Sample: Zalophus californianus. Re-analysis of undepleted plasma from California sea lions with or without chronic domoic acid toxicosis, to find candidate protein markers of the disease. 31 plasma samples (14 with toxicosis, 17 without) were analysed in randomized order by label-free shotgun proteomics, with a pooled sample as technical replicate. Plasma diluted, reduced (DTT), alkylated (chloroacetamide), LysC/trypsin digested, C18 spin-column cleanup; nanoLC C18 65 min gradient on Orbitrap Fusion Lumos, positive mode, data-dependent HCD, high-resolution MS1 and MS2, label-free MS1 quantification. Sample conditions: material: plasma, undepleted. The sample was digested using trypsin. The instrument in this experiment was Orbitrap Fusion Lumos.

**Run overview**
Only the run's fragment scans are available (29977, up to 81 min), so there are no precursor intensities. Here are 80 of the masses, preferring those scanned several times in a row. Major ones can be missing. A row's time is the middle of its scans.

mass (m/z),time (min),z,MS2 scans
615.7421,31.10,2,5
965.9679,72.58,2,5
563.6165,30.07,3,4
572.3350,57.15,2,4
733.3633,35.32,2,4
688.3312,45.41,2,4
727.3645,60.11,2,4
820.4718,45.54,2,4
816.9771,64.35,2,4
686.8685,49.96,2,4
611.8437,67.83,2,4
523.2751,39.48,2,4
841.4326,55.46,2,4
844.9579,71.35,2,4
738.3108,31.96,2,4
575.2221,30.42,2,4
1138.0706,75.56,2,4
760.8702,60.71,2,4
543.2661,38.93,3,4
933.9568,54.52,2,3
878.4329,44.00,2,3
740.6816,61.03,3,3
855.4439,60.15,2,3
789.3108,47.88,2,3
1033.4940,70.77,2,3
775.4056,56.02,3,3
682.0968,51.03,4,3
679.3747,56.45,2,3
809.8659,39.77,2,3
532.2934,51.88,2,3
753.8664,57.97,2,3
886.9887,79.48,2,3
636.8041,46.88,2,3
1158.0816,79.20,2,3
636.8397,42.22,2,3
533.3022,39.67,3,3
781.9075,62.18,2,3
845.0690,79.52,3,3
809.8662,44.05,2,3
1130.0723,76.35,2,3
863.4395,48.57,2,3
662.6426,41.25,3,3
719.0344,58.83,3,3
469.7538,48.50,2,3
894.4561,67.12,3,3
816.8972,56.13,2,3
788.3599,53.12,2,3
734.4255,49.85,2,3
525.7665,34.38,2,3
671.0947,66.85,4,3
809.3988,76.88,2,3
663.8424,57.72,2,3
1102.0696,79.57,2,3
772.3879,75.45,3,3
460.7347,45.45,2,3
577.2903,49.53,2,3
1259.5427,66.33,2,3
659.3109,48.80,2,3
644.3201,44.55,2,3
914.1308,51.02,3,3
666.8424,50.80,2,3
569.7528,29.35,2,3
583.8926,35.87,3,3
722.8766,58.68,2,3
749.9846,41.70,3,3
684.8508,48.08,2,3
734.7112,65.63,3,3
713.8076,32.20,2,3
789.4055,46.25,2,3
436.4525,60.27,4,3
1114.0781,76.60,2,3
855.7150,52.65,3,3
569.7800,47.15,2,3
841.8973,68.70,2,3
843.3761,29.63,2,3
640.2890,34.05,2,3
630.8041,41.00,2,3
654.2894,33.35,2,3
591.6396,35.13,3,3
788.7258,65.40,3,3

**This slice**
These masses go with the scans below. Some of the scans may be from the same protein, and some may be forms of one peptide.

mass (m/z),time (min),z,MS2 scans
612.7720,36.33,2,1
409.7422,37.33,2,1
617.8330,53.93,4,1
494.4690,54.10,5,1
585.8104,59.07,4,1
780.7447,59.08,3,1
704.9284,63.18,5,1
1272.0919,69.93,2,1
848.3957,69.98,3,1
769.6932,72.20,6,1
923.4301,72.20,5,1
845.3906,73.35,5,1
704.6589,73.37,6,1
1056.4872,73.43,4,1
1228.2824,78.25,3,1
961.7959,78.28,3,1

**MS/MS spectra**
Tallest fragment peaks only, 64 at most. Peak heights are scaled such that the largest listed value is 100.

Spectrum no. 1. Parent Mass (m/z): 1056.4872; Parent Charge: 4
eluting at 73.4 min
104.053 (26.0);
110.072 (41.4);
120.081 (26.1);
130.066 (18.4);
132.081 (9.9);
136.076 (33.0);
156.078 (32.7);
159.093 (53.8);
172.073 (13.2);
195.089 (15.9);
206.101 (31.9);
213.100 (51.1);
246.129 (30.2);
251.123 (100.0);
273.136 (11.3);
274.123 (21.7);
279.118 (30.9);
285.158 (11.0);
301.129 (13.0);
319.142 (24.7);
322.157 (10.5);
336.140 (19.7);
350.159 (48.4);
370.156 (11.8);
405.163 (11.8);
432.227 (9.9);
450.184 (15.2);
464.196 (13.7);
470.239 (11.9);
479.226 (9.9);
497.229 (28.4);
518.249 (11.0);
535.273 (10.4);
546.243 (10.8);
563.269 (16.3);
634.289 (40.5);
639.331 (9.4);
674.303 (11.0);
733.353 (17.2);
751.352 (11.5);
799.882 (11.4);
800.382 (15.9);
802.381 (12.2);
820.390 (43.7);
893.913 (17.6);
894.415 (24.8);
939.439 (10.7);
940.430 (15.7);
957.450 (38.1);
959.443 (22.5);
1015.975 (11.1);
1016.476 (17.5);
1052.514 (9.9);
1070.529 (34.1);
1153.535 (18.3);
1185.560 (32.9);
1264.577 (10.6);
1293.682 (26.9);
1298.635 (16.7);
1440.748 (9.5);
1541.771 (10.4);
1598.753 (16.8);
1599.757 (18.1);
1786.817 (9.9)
Leading candidate: MFGNLQGLTMHVGDEVNWYLMGMGNEIDLHSVHFHGH, probability 99%
Source protein: Ceruloplasmin (LOC113918504, A0A6J2CG19)
Interpreted peaks: 104.053 is imm M, 110.072 is imm H, 120.081 is imm F, 136.076 is imm Y, 156.078 is y1, 159.093 is imm W, 172.073 is internal GN, 195.089 is y2-H2O, 213.100 is y2, 251.123 is a2, 273.136 is internal NW-CO, 279.118 is b2, 285.158 is internal GNL, 301.129 is internal NW, 319.142 is internal FGN, 336.140 is b3, 350.159 is y3, 370.156 is internal TMH, 432.227 is internal FGNL, 450.184 is b4, 464.196 is internal NWY, 479.226 is y8++, 497.229 is y4, 535.273 is a5, 546.243 is b5-NH3, 563.269 is b5, 634.289 is y5, 674.303 is b6-NH3, 733.353 is y6, 751.352 is b14++, 799.882 is y14++, 800.382 is y14++ 13C, 802.381 is y7-H2O, 820.390 is y7, 893.913 is y16++, 894.415 is y16++ 13C, 939.439 is y8-H2O, 957.450 is y8, 959.443 is y17++, 1015.975 is y18++, 1016.476 is y18++ 13C, 1052.514 is y9-H2O, 1070.529 is y9, 1153.535 is b20++, 1185.560 is y10, 1298.635 is y11, 1598.753 is y14, 1599.757 is y14 13C, 1786.817 is y16

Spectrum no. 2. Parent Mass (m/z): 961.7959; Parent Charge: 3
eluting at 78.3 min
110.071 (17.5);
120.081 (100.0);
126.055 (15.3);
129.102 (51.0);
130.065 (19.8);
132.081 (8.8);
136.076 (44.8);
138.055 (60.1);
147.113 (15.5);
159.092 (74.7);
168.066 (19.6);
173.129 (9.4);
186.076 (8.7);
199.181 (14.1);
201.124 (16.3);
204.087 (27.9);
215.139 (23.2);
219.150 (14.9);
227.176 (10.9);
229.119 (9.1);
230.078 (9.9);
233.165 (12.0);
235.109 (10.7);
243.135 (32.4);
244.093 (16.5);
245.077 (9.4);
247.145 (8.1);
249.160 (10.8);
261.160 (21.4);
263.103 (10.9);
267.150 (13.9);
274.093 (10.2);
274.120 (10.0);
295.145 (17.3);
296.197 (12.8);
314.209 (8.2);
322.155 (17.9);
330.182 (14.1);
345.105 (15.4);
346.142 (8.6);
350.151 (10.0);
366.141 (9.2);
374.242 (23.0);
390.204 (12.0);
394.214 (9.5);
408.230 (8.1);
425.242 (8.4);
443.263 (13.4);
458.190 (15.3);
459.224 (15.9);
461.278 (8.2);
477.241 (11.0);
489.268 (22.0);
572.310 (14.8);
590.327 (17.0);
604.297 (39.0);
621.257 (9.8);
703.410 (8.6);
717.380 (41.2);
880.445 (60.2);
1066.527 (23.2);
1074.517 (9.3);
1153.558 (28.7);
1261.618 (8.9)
Leading candidate: LEFSLLFFVFDENESWYIDDNIK, probability 99%
Source protein: Ceruloplasmin (LOC113918504, A0A6J2CG19)
Interpreted peaks: 120.081 is imm F, 129.102 is y1-H2O, 136.076 is imm Y, 147.113 is y1, 159.092 is imm W, 173.129 is internal SL-CO, 199.181 is internal LL-CO, 201.124 is internal SL, 215.139 is a2, 219.150 is internal FV-CO, 227.176 is internal LL, 229.119 is internal ID, 230.078 is internal DN, 233.165 is internal LF-CO, 235.109 is internal FS, 243.135 is b2, 244.093 is internal EN, 245.077 is internal DE, 247.145 is internal FV, 261.160 is internal LF, 263.103 is internal FD, 267.150 is internal FF-CO, 274.120 is internal SW, 295.145 is internal FF, 296.197 is internal SLL-H2O, 314.209 is internal SLL, 322.155 is internal WY-CO, 345.105 is internal DDN, 350.151 is internal WY, 374.242 is y3, 390.204 is b3, 394.214 is internal FFV, 408.230 is internal LFF, 458.190 is internal IDDN, 459.224 is b4-H2O, 461.278 is internal FSLL, 477.241 is b4, 489.268 is y4, 572.310 is b5-H2O, 590.327 is b5, 604.297 is y5, 703.410 is b6, 717.380 is y6, 880.445 is y7, 1066.527 is y8, 1153.558 is y9

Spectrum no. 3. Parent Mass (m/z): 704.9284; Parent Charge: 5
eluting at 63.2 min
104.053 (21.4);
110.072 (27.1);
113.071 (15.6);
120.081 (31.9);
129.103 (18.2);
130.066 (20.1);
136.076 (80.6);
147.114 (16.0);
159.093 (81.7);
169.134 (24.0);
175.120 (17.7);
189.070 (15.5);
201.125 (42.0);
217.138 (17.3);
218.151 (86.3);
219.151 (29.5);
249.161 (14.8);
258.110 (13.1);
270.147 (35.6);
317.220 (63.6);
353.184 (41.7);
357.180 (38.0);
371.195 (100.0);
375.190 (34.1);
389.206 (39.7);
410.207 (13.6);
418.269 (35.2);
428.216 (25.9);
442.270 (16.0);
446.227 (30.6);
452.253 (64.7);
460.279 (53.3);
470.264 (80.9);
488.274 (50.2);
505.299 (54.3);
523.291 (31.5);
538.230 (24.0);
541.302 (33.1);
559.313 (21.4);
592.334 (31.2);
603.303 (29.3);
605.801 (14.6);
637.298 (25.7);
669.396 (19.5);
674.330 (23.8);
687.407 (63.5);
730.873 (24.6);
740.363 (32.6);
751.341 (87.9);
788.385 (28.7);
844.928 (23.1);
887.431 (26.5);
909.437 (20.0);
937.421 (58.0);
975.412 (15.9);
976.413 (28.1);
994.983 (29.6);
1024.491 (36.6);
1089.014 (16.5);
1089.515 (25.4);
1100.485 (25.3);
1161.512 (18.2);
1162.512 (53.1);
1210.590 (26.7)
Leading candidate: HVGDEVNWYLMGMGNEIDLHSVHFHGHSFR, probability 99%
Source protein: Ceruloplasmin (LOC113918504, A0A6J2CG19)
Interpreted peaks: 104.053 is imm M, 110.072 is imm H, 120.081 is imm F, 136.076 is imm Y, 159.093 is imm W, 175.120 is y1, 357.180 is internal NEI, 375.190 is y9+++, 538.230 is b5, 603.303 is y5, 605.801 is y10++, 637.298 is b6, 674.330 is y11++, 730.873 is y12++, 740.363 is y6, 751.341 is b7, 788.385 is y13++, 844.928 is y14++, 887.431 is y7, 937.421 is b8, 994.983 is y17++, 1024.491 is y8, 1089.014 is y19++, 1089.515 is y19++ 13C, 1100.485 is b9, 1210.590 is y10

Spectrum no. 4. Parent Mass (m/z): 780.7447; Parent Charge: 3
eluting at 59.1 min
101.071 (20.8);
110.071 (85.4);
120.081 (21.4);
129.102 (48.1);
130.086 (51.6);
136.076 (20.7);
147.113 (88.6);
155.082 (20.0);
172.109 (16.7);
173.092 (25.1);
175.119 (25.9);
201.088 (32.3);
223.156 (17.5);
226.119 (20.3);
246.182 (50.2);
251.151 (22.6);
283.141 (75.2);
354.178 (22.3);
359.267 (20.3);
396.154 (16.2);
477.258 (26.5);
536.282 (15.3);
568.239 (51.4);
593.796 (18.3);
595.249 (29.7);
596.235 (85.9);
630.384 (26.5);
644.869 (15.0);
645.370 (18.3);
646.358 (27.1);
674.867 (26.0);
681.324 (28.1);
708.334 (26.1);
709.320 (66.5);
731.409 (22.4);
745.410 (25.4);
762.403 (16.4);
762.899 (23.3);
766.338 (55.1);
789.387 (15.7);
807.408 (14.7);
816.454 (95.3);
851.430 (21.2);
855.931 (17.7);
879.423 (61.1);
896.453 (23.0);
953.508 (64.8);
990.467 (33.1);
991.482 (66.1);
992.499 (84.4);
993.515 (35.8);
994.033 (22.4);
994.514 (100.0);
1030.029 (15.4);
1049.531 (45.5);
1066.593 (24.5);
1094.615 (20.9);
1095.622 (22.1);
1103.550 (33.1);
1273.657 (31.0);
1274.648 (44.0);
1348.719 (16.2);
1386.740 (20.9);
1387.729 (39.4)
Leading candidate: AEEEHLGILGPQLHADVGDIVK, probability 99%
Source protein: Ceruloplasmin (LOC113918504, A0A6J2CG19)
Interpreted peaks: 101.071 is imm Q, 110.071 is imm H, 129.102 is y1-H2O, 130.086 is y1-NH3, 147.113 is y1, 155.082 is internal GP, 173.092 is a2, 201.088 is b2, 223.156 is internal HL-CO, 226.119 is internal PQ, 246.182 is y2, 251.151 is internal HL, 283.141 is internal GPQ, 359.267 is y3, 396.154 is internal EEH, 477.258 is y9++, 568.239 is a5, 596.235 is b5, 630.384 is y6, 646.358 is y12++, 674.867 is y13++, 681.324 is a6, 709.320 is b6, 731.409 is y14++, 745.410 is y7, 762.899 is b14++, 766.338 is b7, 816.454 is y8, 851.430 is a8, 855.931 is b16++, 879.423 is b8, 896.453 is b17-H2O++, 953.508 is y9, 991.482 is b19++, 992.499 is b9, 1049.531 is b10, 1066.593 is y10, 1274.648 is b12, 1348.719 is y13, 1387.729 is b13

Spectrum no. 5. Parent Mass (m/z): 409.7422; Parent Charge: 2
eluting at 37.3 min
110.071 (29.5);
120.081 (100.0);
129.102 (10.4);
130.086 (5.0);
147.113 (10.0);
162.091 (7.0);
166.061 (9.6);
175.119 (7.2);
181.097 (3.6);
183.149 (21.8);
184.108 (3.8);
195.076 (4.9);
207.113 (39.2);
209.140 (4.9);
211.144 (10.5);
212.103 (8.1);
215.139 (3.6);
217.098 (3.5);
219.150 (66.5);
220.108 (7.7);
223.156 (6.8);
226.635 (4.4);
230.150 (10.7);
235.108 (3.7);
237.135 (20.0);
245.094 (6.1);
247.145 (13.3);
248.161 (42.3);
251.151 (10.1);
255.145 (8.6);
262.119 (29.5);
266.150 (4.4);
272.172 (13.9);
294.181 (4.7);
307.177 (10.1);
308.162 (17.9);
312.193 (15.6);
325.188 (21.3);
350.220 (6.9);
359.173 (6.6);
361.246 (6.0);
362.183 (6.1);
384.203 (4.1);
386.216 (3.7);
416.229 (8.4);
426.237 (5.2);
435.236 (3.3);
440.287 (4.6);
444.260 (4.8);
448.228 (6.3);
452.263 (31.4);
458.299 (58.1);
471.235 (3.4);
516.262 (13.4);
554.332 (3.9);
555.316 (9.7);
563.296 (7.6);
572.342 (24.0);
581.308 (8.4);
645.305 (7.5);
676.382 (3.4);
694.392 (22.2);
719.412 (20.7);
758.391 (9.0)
Leading candidate: VFNPITK, probability 99%
Source protein: Ceruloplasmin (LOC113918504, A0A6J2CG19)
Interpreted peaks: 120.081 is imm F, 129.102 is y1-H2O, 130.086 is y1-NH3, 147.113 is y1, 183.149 is internal PI-CO, 184.108 is internal NP-CO, 211.144 is internal PI, 212.103 is internal NP, 215.139 is internal IT, 219.150 is a2, 230.150 is y2-H2O, 247.145 is b2, 248.161 is y2, 262.119 is internal FN, 294.181 is internal PIT-H2O, 312.193 is internal PIT, 325.188 is internal NPI, 359.173 is internal FNP, 361.246 is y3, 426.237 is internal NPIT, 440.287 is y4-H2O, 458.299 is y4, 554.332 is y5-H2O, 555.316 is y5-NH3, 572.342 is y5, 719.412 is y6
Probably co-isolated: SFVHLEPM[Oxidation]PR (3+), giving 175.119 is y1, 235.108 is b2, 272.172 is y2, 471.235 is b4, 516.262 is y4, 645.305 is y5, 758.391 is y6

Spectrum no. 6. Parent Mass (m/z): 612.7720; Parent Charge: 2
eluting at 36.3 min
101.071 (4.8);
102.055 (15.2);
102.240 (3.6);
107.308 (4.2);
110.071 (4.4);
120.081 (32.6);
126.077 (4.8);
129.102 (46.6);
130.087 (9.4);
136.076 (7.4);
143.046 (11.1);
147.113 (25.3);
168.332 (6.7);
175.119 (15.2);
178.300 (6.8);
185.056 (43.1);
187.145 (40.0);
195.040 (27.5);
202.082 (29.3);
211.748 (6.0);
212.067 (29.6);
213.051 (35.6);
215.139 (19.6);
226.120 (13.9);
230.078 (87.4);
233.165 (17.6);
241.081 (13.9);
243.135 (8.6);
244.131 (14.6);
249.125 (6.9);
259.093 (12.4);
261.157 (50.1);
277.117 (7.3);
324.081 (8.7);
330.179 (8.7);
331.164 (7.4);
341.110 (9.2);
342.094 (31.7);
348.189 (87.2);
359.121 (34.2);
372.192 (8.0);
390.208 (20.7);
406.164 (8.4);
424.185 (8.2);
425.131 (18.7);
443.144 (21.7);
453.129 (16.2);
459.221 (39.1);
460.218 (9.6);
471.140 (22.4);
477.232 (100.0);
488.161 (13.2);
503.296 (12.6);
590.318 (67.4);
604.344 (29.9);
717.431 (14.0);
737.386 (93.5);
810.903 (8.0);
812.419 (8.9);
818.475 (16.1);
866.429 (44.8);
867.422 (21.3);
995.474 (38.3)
Leading candidate: DNEEFIESNK, probability 99%
Source protein: Ceruloplasmin (LOC113918504, A0A6J2CG19)
Interpreted peaks: 102.055 is imm E, 120.081 is imm F, 129.102 is y1-H2O, 130.087 is y1-NH3, 147.113 is y1, 202.082 is a2, 212.067 is b2-H2O, 213.051 is b2-NH3, 215.139 is internal IE-CO, 230.078 is b2, 241.081 is internal EE-H2O, 243.135 is internal IE, 244.131 is y2-NH3, 249.125 is internal EF-CO, 259.093 is internal EE, 261.157 is y2, 277.117 is internal EF, 330.179 is y3-H2O, 331.164 is y3-NH3, 341.110 is b3-H2O, 342.094 is b3-NH3, 348.189 is y3, 359.121 is b3, 406.164 is internal EEF, 459.221 is y4-H2O, 471.140 is b4-NH3, 477.232 is y4, 488.161 is b4, 590.318 is y5, 737.386 is y6, 866.429 is y7, 995.474 is y8

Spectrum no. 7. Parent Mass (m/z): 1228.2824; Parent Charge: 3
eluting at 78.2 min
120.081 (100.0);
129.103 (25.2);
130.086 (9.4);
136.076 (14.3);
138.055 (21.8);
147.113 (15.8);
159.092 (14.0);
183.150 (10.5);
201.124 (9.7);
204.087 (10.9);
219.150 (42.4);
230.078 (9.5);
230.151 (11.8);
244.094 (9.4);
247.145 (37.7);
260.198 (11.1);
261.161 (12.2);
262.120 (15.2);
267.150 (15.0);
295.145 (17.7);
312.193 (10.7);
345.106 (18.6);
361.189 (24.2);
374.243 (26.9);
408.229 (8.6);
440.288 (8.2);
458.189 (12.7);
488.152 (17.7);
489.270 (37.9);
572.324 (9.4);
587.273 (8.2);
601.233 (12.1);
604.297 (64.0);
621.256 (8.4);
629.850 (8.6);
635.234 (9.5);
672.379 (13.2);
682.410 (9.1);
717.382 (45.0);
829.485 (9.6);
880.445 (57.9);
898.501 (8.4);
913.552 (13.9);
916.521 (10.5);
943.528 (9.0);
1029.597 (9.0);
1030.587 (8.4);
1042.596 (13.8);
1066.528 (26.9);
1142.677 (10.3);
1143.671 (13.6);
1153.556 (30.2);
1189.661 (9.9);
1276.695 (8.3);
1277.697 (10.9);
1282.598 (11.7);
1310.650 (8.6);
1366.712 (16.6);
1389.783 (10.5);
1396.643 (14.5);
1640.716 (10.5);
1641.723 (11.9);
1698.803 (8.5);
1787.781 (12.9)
Compared with scan 2, the neutral mass is about 799.46 Da heavier. The peaks in common include scan 2's y1, y3, y4, y5, y6, y7, y8 and y9. Moved by the same mass: that scan's b2 to 1042.596 (b9 here), b3 to 1189.661 (b10 here), b4 to 1276.695 (b11 here), b5 to 1389.783 (b12 here).
Leading candidate: VFNPITKLEFSLLFFVFDENESWYIDDNIK, probability 99%
Source protein: Ceruloplasmin (LOC113918504, A0A6J2CG19)
Interpreted peaks: 120.081 is imm F, 129.103 is y1-H2O, 130.086 is y1-NH3, 136.076 is imm Y, 147.113 is y1, 159.092 is imm W, 201.124 is internal SL, 219.150 is a2, 230.078 is internal DN, 230.151 is internal TK, 244.094 is internal EN, 247.145 is b2, 260.198 is y2, 261.161 is internal LF, 262.120 is internal FN, 267.150 is internal FF-CO, 295.145 is internal FF, 312.193 is internal PIT, 345.106 is internal DDN, 361.189 is b3, 374.243 is y3, 408.229 is internal LFF, 440.288 is internal PITK, 458.189 is internal IDDN, 489.270 is y4, 587.273 is y5-NH3, 604.297 is y5, 629.850 is b11-H2O++, 672.379 is b6, 717.382 is y6, 880.445 is y7, 913.552 is b8, 1042.596 is b9, 1066.528 is y8, 1153.556 is y9, 1189.661 is b10, 1276.695 is b11, 1277.697 is b11 13C, 1282.598 is y10, 1389.783 is b12, 1396.643 is y11, 1640.716 is y13, 1641.723 is y13 13C, 1787.781 is y14

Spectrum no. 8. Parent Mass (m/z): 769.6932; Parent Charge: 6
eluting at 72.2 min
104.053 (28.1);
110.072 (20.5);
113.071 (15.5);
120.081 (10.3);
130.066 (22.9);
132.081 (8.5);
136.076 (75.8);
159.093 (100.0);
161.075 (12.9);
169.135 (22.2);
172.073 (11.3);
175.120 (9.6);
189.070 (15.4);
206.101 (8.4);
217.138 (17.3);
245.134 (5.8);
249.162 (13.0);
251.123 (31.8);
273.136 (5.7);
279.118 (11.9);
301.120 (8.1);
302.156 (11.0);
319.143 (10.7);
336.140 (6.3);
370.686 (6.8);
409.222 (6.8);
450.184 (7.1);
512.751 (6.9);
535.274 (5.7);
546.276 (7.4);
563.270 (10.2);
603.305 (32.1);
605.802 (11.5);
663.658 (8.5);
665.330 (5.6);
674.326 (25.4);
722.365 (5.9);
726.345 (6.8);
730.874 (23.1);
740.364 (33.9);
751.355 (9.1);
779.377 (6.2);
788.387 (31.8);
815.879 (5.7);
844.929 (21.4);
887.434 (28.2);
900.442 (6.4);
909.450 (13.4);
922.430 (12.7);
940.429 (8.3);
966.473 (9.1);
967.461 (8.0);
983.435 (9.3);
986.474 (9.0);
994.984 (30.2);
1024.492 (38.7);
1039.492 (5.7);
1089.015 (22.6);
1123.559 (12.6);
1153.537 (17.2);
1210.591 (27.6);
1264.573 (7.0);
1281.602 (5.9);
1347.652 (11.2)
Compared with scan 1, this peptide measures about 390.20 Da heavier. The peaks in common include scan 1's b2, b3, b4, b5, b14++ and b20++. Moved by the same mass: scan 1's y1 to 546.276 (y4 here), y2 to 603.305 (y5 here), y3 to 740.364 (y6 here), y4 to 887.434 (y7 here), y5 to 1024.492 (y8 here).
Leading candidate: MFGNLQGLTMHVGDEVNWYLMGMGNEIDLHSVHFHGHSFR, probability 99%
Source protein: Ceruloplasmin (LOC113918504, A0A6J2CG19)
Interpreted peaks: 104.053 is imm M, 110.072 is imm H, 120.081 is imm F, 136.076 is imm Y, 159.093 is imm W, 161.075 is internal MG-CO, 172.073 is internal GN, 175.120 is y1, 189.070 is internal MG, 217.138 is internal LM-CO, 245.134 is internal LM, 251.123 is a2, 279.118 is b2, 302.156 is y5++, 319.143 is internal FGN, 336.140 is b3, 370.686 is y6++, 409.222 is y3, 450.184 is b4, 512.751 is y8++, 535.274 is a5, 546.276 is y4, 563.270 is b5, 603.305 is y5, 605.802 is y10++, 663.658 is y17+++, 665.330 is b12++, 674.326 is y11++, 722.365 is y12-NH3++, 726.345 is y19+++, 730.874 is y12++, 740.364 is y6, 751.355 is b14++, 779.377 is y13-H2O++, 788.387 is y13++, 815.879 is b15++, 844.929 is y14++, 887.434 is y7, 900.442 is y15-H2O++, 909.450 is y15++, 922.430 is b17++, 966.473 is y16++, 986.474 is y17-NH3++, 994.984 is y17++, 1024.492 is y8, 1089.015 is y19++, 1123.559 is y9, 1153.537 is b20++, 1210.591 is y10, 1347.652 is y11

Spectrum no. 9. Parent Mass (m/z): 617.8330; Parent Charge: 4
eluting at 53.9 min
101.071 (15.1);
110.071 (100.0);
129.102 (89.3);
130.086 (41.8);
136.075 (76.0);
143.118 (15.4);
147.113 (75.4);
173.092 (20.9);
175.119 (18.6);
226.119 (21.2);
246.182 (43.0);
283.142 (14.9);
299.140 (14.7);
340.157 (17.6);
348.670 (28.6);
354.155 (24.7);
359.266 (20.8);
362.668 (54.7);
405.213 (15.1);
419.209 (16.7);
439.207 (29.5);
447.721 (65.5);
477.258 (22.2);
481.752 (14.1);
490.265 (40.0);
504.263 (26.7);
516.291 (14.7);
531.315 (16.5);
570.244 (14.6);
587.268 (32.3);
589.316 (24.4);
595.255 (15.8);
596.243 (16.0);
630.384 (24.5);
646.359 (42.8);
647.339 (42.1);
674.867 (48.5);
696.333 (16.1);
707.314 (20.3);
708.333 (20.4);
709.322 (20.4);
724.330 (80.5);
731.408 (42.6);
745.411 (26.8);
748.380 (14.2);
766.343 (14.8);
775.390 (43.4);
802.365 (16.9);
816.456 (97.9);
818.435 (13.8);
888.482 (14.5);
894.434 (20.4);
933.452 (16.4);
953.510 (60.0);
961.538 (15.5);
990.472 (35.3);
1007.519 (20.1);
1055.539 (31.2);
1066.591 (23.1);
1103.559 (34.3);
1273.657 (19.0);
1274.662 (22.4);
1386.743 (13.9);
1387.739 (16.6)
Against scan 4, this peptide measures about 128.09 Da heavier. Recurring here: scan 4's y7, y8, y9, y9++, y10, y12++, y13++ and y14++. Moved by the same mass, divided by the ion's charge: scan 4's b5 to 724.330 (b6 here), b7 to 894.434 (b8 here), b8 to 1007.519 (b9 here), b19++ to 1055.539 (b20++ here).
Leading candidate: KAEEEHLGILGPQLHADVGDIVK, probability 99%
Source protein: Ceruloplasmin (LOC113918504, A0A6J2CG19)
Interpreted peaks: 101.071 is imm Q, 110.071 is imm H, 129.102 is y1-H2O, 130.086 is y1-NH3, 147.113 is y1, 226.119 is internal PQ, 246.182 is y2, 283.142 is internal GPQ, 354.155 is b6-NH3++, 359.266 is y3, 362.668 is b6++, 419.209 is b7++, 439.207 is b8-NH3++, 447.721 is b8++, 477.258 is y9++, 504.263 is b9++, 531.315 is y5, 570.244 is b5-NH3, 587.268 is b5, 589.316 is b11++, 630.384 is y6, 646.359 is y12++, 674.867 is y13++, 696.333 is a6, 724.330 is b6, 731.408 is y14++, 745.411 is y7, 816.456 is y8, 818.435 is b15-NH3++, 894.434 is b8, 953.510 is y9, 1007.519 is b9, 1055.539 is b20++, 1066.591 is y10

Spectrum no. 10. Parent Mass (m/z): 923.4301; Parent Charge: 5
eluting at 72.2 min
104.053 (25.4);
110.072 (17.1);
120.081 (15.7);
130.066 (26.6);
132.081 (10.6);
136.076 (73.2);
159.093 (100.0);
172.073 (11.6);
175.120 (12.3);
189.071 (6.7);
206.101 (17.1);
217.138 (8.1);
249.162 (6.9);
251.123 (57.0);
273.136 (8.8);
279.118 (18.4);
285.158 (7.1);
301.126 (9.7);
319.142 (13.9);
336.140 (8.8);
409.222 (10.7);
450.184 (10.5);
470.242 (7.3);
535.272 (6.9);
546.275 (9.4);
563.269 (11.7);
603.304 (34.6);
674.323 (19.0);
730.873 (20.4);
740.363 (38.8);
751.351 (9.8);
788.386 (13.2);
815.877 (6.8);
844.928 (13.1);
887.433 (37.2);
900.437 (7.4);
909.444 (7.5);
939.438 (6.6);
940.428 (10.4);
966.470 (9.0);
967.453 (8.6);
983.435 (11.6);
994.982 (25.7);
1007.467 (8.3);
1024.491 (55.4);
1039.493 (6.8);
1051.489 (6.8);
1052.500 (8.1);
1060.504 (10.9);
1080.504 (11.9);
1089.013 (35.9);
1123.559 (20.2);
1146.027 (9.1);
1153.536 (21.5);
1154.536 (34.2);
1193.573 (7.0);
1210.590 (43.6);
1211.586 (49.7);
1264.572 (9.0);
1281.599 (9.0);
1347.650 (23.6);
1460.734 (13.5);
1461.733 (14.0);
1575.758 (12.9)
The same neutral mass as scan 8, at another charge and at about the same time. Shared peaks include that scan's y11++, y12++, y13++, y14++, y15++, y16++, y17++ and y19++.
Leading candidate: MFGNLQGLTMHVGDEVNWYLMGMGNEIDLHSVHFHGHSFR, probability 99%
Source protein: Ceruloplasmin (LOC113918504, A0A6J2CG19)
Interpreted peaks: 104.053 is imm M, 110.072 is imm H, 120.081 is imm F, 136.076 is imm Y, 159.093 is imm W, 172.073 is internal GN, 175.120 is y1, 189.071 is internal MG, 251.123 is a2, 279.118 is b2, 285.158 is internal GNL, 319.142 is internal FGN, 336.140 is b3, 409.222 is y3, 450.184 is b4, 535.272 is a5, 546.275 is y4, 563.269 is b5, 603.304 is y5, 674.323 is y11++, 730.873 is y12++, 740.363 is y6, 751.351 is b14++, 788.386 is y13++, 815.877 is b15++, 844.928 is y14++, 887.433 is y7, 900.437 is y15-H2O++, 909.444 is y15++, 966.470 is y16++, 994.982 is y17++, 1007.467 is y8-NH3, 1024.491 is y8, 1051.489 is y18-H2O++, 1060.504 is y18++, 1080.504 is y19-NH3++, 1089.013 is y19++, 1123.559 is y9, 1146.027 is y20-NH3++, 1153.536 is b20++, 1154.536 is y20++, 1193.573 is y10-NH3, 1210.590 is y10, 1211.586 is y10 13C, 1347.650 is y11, 1460.734 is y12, 1461.733 is y12 13C, 1575.758 is y13

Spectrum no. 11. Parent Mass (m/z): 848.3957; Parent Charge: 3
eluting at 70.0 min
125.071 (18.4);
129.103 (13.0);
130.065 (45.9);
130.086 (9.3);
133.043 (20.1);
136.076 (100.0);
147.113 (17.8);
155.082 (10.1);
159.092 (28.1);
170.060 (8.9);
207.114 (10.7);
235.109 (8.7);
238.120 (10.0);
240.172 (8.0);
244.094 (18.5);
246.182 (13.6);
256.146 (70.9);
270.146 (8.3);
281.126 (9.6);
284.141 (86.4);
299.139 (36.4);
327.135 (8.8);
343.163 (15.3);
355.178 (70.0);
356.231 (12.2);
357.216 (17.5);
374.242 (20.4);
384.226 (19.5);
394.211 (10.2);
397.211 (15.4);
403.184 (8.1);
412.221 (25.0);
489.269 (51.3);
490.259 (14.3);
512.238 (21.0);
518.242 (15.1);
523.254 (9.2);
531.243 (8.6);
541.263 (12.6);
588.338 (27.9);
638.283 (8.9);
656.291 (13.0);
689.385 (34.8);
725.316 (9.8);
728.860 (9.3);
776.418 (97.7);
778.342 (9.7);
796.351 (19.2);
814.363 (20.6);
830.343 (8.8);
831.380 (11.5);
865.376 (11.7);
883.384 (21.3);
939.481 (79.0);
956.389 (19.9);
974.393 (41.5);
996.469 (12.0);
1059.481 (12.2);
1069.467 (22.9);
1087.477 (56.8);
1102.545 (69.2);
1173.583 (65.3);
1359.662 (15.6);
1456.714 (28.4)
Leading candidate: SGPGIEDSAC[Carbamidomethyl]IPWAYYSTVDQVK, probability 99%
Source protein: Ceruloplasmin (LOC113918504, A0A6J2CG19)
Interpreted peaks: 129.103 is y1-H2O, 130.086 is y1-NH3, 133.043 is imm C(cam), 136.076 is imm Y, 147.113 is y1, 155.082 is internal GP, 159.092 is imm W, 207.114 is internal AY-CO, 235.109 is internal AY, 244.094 is internal DQ, 246.182 is y2, 256.146 is internal PW-CO, 281.126 is b4-H2O, 284.141 is internal PW, 299.139 is b4, 327.135 is internal YY, 343.163 is internal VDQ, 355.178 is internal PWA, 356.231 is y3-H2O, 357.216 is y3-NH3, 374.242 is y3, 384.226 is a5, 394.211 is b5-H2O, 397.211 is internal PGIE, 403.184 is internal STVD, 412.221 is b5, 489.269 is y4, 512.238 is internal PGIED, 518.242 is internal PWAY, 523.254 is b6-H2O, 541.263 is b6, 588.338 is y5, 638.283 is b7-H2O, 656.291 is b7, 689.385 is y6, 725.316 is b8-H2O, 728.860 is y12++, 776.418 is y7, 796.351 is b9-H2O, 814.363 is b9, 939.481 is y8, 956.389 is b10-H2O, 974.393 is b10, 1059.481 is a11, 1069.467 is b11-H2O, 1087.477 is b11, 1102.545 is y9, 1173.583 is y10, 1359.662 is y11, 1456.714 is y12

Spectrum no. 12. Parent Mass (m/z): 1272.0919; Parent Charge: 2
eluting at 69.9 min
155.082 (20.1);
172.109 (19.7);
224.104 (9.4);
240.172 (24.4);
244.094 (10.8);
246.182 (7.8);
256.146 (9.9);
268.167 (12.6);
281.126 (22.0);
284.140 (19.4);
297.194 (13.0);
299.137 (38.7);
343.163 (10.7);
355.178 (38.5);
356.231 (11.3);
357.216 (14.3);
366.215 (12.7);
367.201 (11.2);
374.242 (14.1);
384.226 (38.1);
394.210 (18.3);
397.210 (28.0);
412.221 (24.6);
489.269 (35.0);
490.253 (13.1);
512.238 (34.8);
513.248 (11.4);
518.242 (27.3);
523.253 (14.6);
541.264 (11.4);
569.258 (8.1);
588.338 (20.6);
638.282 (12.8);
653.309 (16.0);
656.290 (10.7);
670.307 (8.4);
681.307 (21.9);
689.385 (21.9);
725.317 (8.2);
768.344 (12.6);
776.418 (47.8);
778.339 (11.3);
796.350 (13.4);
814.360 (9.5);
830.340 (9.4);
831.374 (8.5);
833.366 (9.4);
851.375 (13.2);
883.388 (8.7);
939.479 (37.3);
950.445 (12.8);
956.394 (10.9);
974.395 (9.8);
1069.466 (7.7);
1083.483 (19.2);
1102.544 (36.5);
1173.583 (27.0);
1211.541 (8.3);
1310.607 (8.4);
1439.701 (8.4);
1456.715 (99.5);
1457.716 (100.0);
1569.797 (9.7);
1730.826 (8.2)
Same neutral mass as scan 11, at another charge and at about the same time. Shared peaks include that scan's y4, y5, y6, y7, y8, y9, y10 and y12.
Leading candidate: SGPGIEDSAC[Carbamidomethyl]IPWAYYSTVDQVK, probability 99%
Source protein: Ceruloplasmin (LOC113918504, A0A6J2CG19)
Interpreted peaks: 155.082 is internal GP, 224.104 is b3-H2O, 244.094 is internal DQ, 246.182 is y2, 256.146 is internal PW-CO, 268.167 is internal PGI, 281.126 is b4-H2O, 284.140 is internal PW, 299.137 is b4, 343.163 is internal VDQ, 355.178 is internal PWA, 356.231 is y3-H2O, 357.216 is y3-NH3, 374.242 is y3, 384.226 is a5, 394.210 is b5-H2O, 397.210 is internal PGIE, 412.221 is b5, 489.269 is y4, 512.238 is internal PGIED, 518.242 is internal PWAY, 523.253 is b6-H2O, 541.264 is b6, 588.338 is y5, 638.282 is b7-H2O, 656.290 is b7, 681.307 is internal PWAYY, 689.385 is y6, 725.317 is b8-H2O, 768.344 is internal PWAYYS, 776.418 is y7, 796.350 is b9-H2O, 814.360 is b9, 939.479 is y8, 974.395 is b10, 1069.466 is b11-H2O, 1102.544 is y9, 1173.583 is y10, 1439.701 is y12-NH3, 1456.715 is y12, 1457.716 is y12 13C, 1569.797 is y13

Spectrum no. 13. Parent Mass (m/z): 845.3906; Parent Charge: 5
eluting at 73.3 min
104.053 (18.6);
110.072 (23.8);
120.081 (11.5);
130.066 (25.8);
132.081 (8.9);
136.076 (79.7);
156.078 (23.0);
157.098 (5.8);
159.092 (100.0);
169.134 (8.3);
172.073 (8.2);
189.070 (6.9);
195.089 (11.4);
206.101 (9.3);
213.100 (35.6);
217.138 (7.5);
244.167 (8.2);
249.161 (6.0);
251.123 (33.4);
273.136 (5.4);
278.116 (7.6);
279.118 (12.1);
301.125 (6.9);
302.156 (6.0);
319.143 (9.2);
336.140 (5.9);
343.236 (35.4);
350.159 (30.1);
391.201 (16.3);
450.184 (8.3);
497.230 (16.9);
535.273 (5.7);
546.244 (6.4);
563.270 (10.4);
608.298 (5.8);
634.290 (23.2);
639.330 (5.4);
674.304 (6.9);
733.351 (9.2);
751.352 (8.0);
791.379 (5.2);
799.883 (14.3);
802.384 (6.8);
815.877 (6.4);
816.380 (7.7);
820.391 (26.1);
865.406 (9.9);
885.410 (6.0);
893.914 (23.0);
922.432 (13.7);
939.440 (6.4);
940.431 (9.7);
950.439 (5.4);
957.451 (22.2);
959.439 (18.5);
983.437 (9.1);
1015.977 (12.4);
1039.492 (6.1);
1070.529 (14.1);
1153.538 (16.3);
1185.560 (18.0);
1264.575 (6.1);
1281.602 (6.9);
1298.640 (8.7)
Same neutral mass as scan 1, at another charge and at about the same time. Recurring here: scan 1's y8, y9, y10, y11, y14++, y16++, y17++ and y18++.
Leading candidate: MFGNLQGLTMHVGDEVNWYLMGMGNEIDLHSVHFHGH, probability 99%
Source protein: Ceruloplasmin (LOC113918504, A0A6J2CG19)
Interpreted peaks: 104.053 is imm M, 110.072 is imm H, 120.081 is imm F, 136.076 is imm Y, 156.078 is y1, 157.098 is internal VG, 159.092 is imm W, 172.073 is internal GN, 189.070 is internal MG, 195.089 is y2-H2O, 213.100 is y2, 251.123 is a2, 279.118 is b2, 302.156 is internal LMG, 319.143 is internal FGN, 336.140 is b3, 350.159 is y3, 450.184 is b4, 497.230 is y4, 535.273 is a5, 546.244 is b5-NH3, 563.270 is b5, 634.290 is y5, 674.304 is b6-NH3, 733.351 is y6, 751.352 is b14++, 799.883 is y14++, 802.384 is y7-H2O, 815.877 is b15++, 816.380 is b15++ 13C, 820.391 is y7, 865.406 is b16++, 893.914 is y16++, 922.432 is b17++, 939.440 is y8-H2O, 957.451 is y8, 959.439 is y17++, 1015.977 is y18++, 1070.529 is y9, 1153.538 is b20++, 1185.560 is y10, 1298.640 is y11

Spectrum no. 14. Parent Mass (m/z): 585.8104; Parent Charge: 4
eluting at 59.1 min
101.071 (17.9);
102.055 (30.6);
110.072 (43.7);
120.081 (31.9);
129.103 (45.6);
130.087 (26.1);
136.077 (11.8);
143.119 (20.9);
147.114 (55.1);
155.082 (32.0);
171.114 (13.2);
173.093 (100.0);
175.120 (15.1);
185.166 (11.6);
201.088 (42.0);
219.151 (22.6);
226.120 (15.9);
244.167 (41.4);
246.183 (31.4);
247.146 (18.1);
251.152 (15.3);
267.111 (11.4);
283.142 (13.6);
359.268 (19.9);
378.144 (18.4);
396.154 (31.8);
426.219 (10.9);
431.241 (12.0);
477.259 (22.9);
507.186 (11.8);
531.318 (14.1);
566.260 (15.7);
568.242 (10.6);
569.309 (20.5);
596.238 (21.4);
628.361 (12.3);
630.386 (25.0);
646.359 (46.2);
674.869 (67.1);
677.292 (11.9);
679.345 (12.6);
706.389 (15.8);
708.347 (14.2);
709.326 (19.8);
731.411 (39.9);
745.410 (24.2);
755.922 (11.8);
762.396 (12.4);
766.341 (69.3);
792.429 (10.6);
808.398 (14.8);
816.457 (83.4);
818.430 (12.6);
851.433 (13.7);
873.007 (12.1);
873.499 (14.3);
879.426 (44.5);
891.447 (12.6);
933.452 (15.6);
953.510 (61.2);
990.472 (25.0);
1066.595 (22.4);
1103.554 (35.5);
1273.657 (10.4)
Same neutral mass as scan 4, at another charge and at about the same time. The peaks in common include that scan's y7, y8, y9, y9++, y10, y12++, y13++ and y14++.
Leading candidate: AEEEHLGILGPQLHADVGDIVK, probability 99%
Source protein: Ceruloplasmin (LOC113918504, A0A6J2CG19)
Interpreted peaks: 101.071 is imm Q, 102.055 is imm E, 110.072 is imm H, 129.103 is y1-H2O, 130.087 is y1-NH3, 143.119 is internal LG-CO, 147.114 is y1, 155.082 is internal GP, 171.114 is internal LG, 173.093 is a2, 201.088 is b2, 226.120 is internal PQ, 246.183 is y2, 251.152 is internal HL, 267.111 is internal EH, 283.142 is internal GPQ, 359.268 is y3, 378.144 is internal EEH-H2O, 396.154 is internal EEH, 431.241 is y12+++, 477.259 is y9++, 531.318 is y5, 568.242 is a5, 596.238 is b5, 630.386 is y6, 646.359 is y12++, 674.869 is y13++, 709.326 is b6, 731.411 is y14++, 745.410 is y7, 766.341 is b7, 816.457 is y8, 851.433 is a8, 873.007 is y17++, 879.426 is b8, 953.510 is y9, 1066.595 is y10

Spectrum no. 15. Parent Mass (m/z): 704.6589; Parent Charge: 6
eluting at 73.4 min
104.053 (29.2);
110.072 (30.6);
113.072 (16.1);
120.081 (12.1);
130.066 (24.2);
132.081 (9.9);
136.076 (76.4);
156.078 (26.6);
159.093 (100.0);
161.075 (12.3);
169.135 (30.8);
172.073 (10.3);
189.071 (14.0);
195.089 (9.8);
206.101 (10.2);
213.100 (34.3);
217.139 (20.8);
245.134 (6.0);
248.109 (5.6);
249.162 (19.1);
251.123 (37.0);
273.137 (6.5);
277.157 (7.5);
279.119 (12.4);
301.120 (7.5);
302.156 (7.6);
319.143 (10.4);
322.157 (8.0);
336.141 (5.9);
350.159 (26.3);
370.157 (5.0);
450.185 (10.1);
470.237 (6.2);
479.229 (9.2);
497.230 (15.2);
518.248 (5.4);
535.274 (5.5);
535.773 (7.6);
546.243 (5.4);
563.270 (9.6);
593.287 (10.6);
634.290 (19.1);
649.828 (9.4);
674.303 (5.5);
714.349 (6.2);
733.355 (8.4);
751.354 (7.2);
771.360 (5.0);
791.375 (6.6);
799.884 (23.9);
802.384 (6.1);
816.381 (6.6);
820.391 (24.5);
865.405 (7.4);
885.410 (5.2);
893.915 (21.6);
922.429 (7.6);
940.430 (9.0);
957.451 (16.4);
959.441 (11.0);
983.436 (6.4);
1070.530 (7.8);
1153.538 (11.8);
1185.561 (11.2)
The same neutral mass as scan 13, in a different charge state and at about the same time. Shared peaks include scan 13's y6, y7, y8, y9, y10, y14++, y16++ and y17++.
Leading candidate: MFGNLQGLTMHVGDEVNWYLMGMGNEIDLHSVHFHGH, probability 99%
Source protein: Ceruloplasmin (LOC113918504, A0A6J2CG19)
Interpreted peaks: 104.053 is imm M, 110.072 is imm H, 120.081 is imm F, 136.076 is imm Y, 156.078 is y1, 159.093 is imm W, 161.075 is internal MG-CO, 172.073 is internal GN, 189.071 is internal MG, 195.089 is y2-H2O, 213.100 is y2, 217.139 is internal LM-CO, 245.134 is internal LM, 249.162 is internal YL-CO, 251.123 is a2, 277.157 is internal YL, 279.119 is b2, 302.156 is internal LMG, 319.143 is internal FGN, 336.141 is b3, 350.159 is y3, 370.157 is internal TMH, 450.185 is b4, 479.229 is y8++, 497.230 is y4, 535.274 is a5, 535.773 is y9++, 546.243 is b5-NH3, 563.270 is b5, 593.287 is y10++, 634.290 is y5, 649.828 is y11++, 674.303 is b6-NH3, 714.349 is y12++, 733.355 is y6, 751.354 is b14++, 791.375 is y14-NH3++, 799.884 is y14++, 802.384 is y7-H2O, 820.391 is y7, 865.405 is b16++, 885.410 is y16-NH3++, 893.915 is y16++, 922.429 is b17++, 957.451 is y8, 959.441 is y17++, 1070.530 is y9, 1153.538 is b20++, 1185.561 is y10

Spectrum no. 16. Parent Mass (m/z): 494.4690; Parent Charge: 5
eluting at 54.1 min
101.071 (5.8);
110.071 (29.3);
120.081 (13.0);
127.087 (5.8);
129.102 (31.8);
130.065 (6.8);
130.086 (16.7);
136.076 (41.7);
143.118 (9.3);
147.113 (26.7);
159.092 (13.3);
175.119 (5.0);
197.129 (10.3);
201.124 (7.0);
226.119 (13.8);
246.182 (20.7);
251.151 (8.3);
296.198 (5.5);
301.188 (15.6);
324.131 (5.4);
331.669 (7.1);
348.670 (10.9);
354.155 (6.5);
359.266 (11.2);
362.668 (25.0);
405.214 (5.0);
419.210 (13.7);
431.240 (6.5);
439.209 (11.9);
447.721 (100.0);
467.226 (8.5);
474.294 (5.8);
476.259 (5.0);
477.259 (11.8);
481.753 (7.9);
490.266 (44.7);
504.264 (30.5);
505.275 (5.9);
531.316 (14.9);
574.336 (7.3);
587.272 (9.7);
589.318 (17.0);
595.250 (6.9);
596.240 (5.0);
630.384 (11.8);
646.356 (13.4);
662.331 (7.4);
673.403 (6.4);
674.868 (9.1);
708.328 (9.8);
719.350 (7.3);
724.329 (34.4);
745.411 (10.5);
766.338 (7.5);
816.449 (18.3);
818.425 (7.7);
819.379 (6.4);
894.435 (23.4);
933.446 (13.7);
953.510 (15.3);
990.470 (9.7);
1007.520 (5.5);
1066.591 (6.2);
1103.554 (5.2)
Same neutral mass as scan 9, at another charge and at about the same time. Shared peaks include that scan's y6, y7, y8, y9, y9++, y10, y12++ and y13++.
Leading candidate: KAEEEHLGILGPQLHADVGDIVK, probability 99%
Source protein: Ceruloplasmin (LOC113918504, A0A6J2CG19)
Interpreted peaks: 101.071 is imm Q, 110.071 is imm H, 129.102 is y1-H2O, 130.086 is y1-NH3, 147.113 is y1, 226.119 is internal PQ, 246.182 is y2, 251.151 is internal HL, 301.188 is a3, 324.131 is internal HAD, 354.155 is b6-NH3++, 359.266 is y3, 362.668 is b6++, 419.210 is b7++, 431.240 is y12+++, 439.209 is b8-NH3++, 447.721 is b8++, 474.294 is y4, 477.259 is y9++, 504.264 is b9++, 531.316 is y5, 587.272 is b5, 589.318 is b11++, 630.384 is y6, 646.356 is y12++, 662.331 is internal PQLHAD, 674.868 is y13++, 724.329 is b6, 745.411 is y7, 816.449 is y8, 818.425 is b15-NH3++, 894.435 is b8, 953.510 is y9, 1007.520 is b9, 1066.591 is y10

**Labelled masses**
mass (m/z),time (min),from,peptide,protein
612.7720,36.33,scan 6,DNEEFIESNK,Ceruloplasmin (A0A6J2CG19)
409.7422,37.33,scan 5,VFNPITK,Ceruloplasmin (A0A6J2CG19)
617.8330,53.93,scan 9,KAEEEHLGILGPQLHADVGDIVK,Ceruloplasmin (A0A6J2CG19)
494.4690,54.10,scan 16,KAEEEHLGILGPQLHADVGDIVK,Ceruloplasmin (A0A6J2CG19)
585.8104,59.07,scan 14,AEEEHLGILGPQLHADVGDIVK,Ceruloplasmin (A0A6J2CG19)
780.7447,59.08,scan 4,AEEEHLGILGPQLHADVGDIVK,Ceruloplasmin (A0A6J2CG19)
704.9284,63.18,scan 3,HVGDEVNWYLMGMGNEIDLHSVHFHGHSFR,Ceruloplasmin (A0A6J2CG19)
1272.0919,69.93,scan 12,SGPGIEDSAC[Carbamidomethyl]IPWAYYSTVDQVK,Ceruloplasmin (A0A6J2CG19)
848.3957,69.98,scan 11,SGPGIEDSAC[Carbamidomethyl]IPWAYYSTVDQVK,Ceruloplasmin (A0A6J2CG19)
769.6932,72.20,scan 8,MFGNLQGLTMHVGDEVNWYLMGMGNEIDLHSVHFHGHSFR,Ceruloplasmin (A0A6J2CG19)
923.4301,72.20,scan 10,MFGNLQGLTMHVGDEVNWYLMGMGNEIDLHSVHFHGHSFR,Ceruloplasmin (A0A6J2CG19)
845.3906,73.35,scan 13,MFGNLQGLTMHVGDEVNWYLMGMGNEIDLHSVHFHGH,Ceruloplasmin (A0A6J2CG19)
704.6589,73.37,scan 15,MFGNLQGLTMHVGDEVNWYLMGMGNEIDLHSVHFHGH,Ceruloplasmin (A0A6J2CG19)
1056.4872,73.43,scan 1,MFGNLQGLTMHVGDEVNWYLMGMGNEIDLHSVHFHGH,Ceruloplasmin (A0A6J2CG19)
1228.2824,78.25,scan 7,VFNPITKLEFSLLFFVFDENESWYIDDNIK,Ceruloplasmin (A0A6J2CG19)
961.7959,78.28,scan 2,LEFSLLFFVFDENESWYIDDNIK,Ceruloplasmin (A0A6J2CG19)

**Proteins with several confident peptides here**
- Scans 1, 2, 3, 4, 5, 6, 7, 8, 9, 10, 11, 12, 13, 14, 15 and 16: 10 peptides of Ceruloplasmin (LOC113918504, A0A6J2CG19). These scans cover residues 799-821, 865-887, 907-936, 948-957 and 965-1004 of its 1065 residues.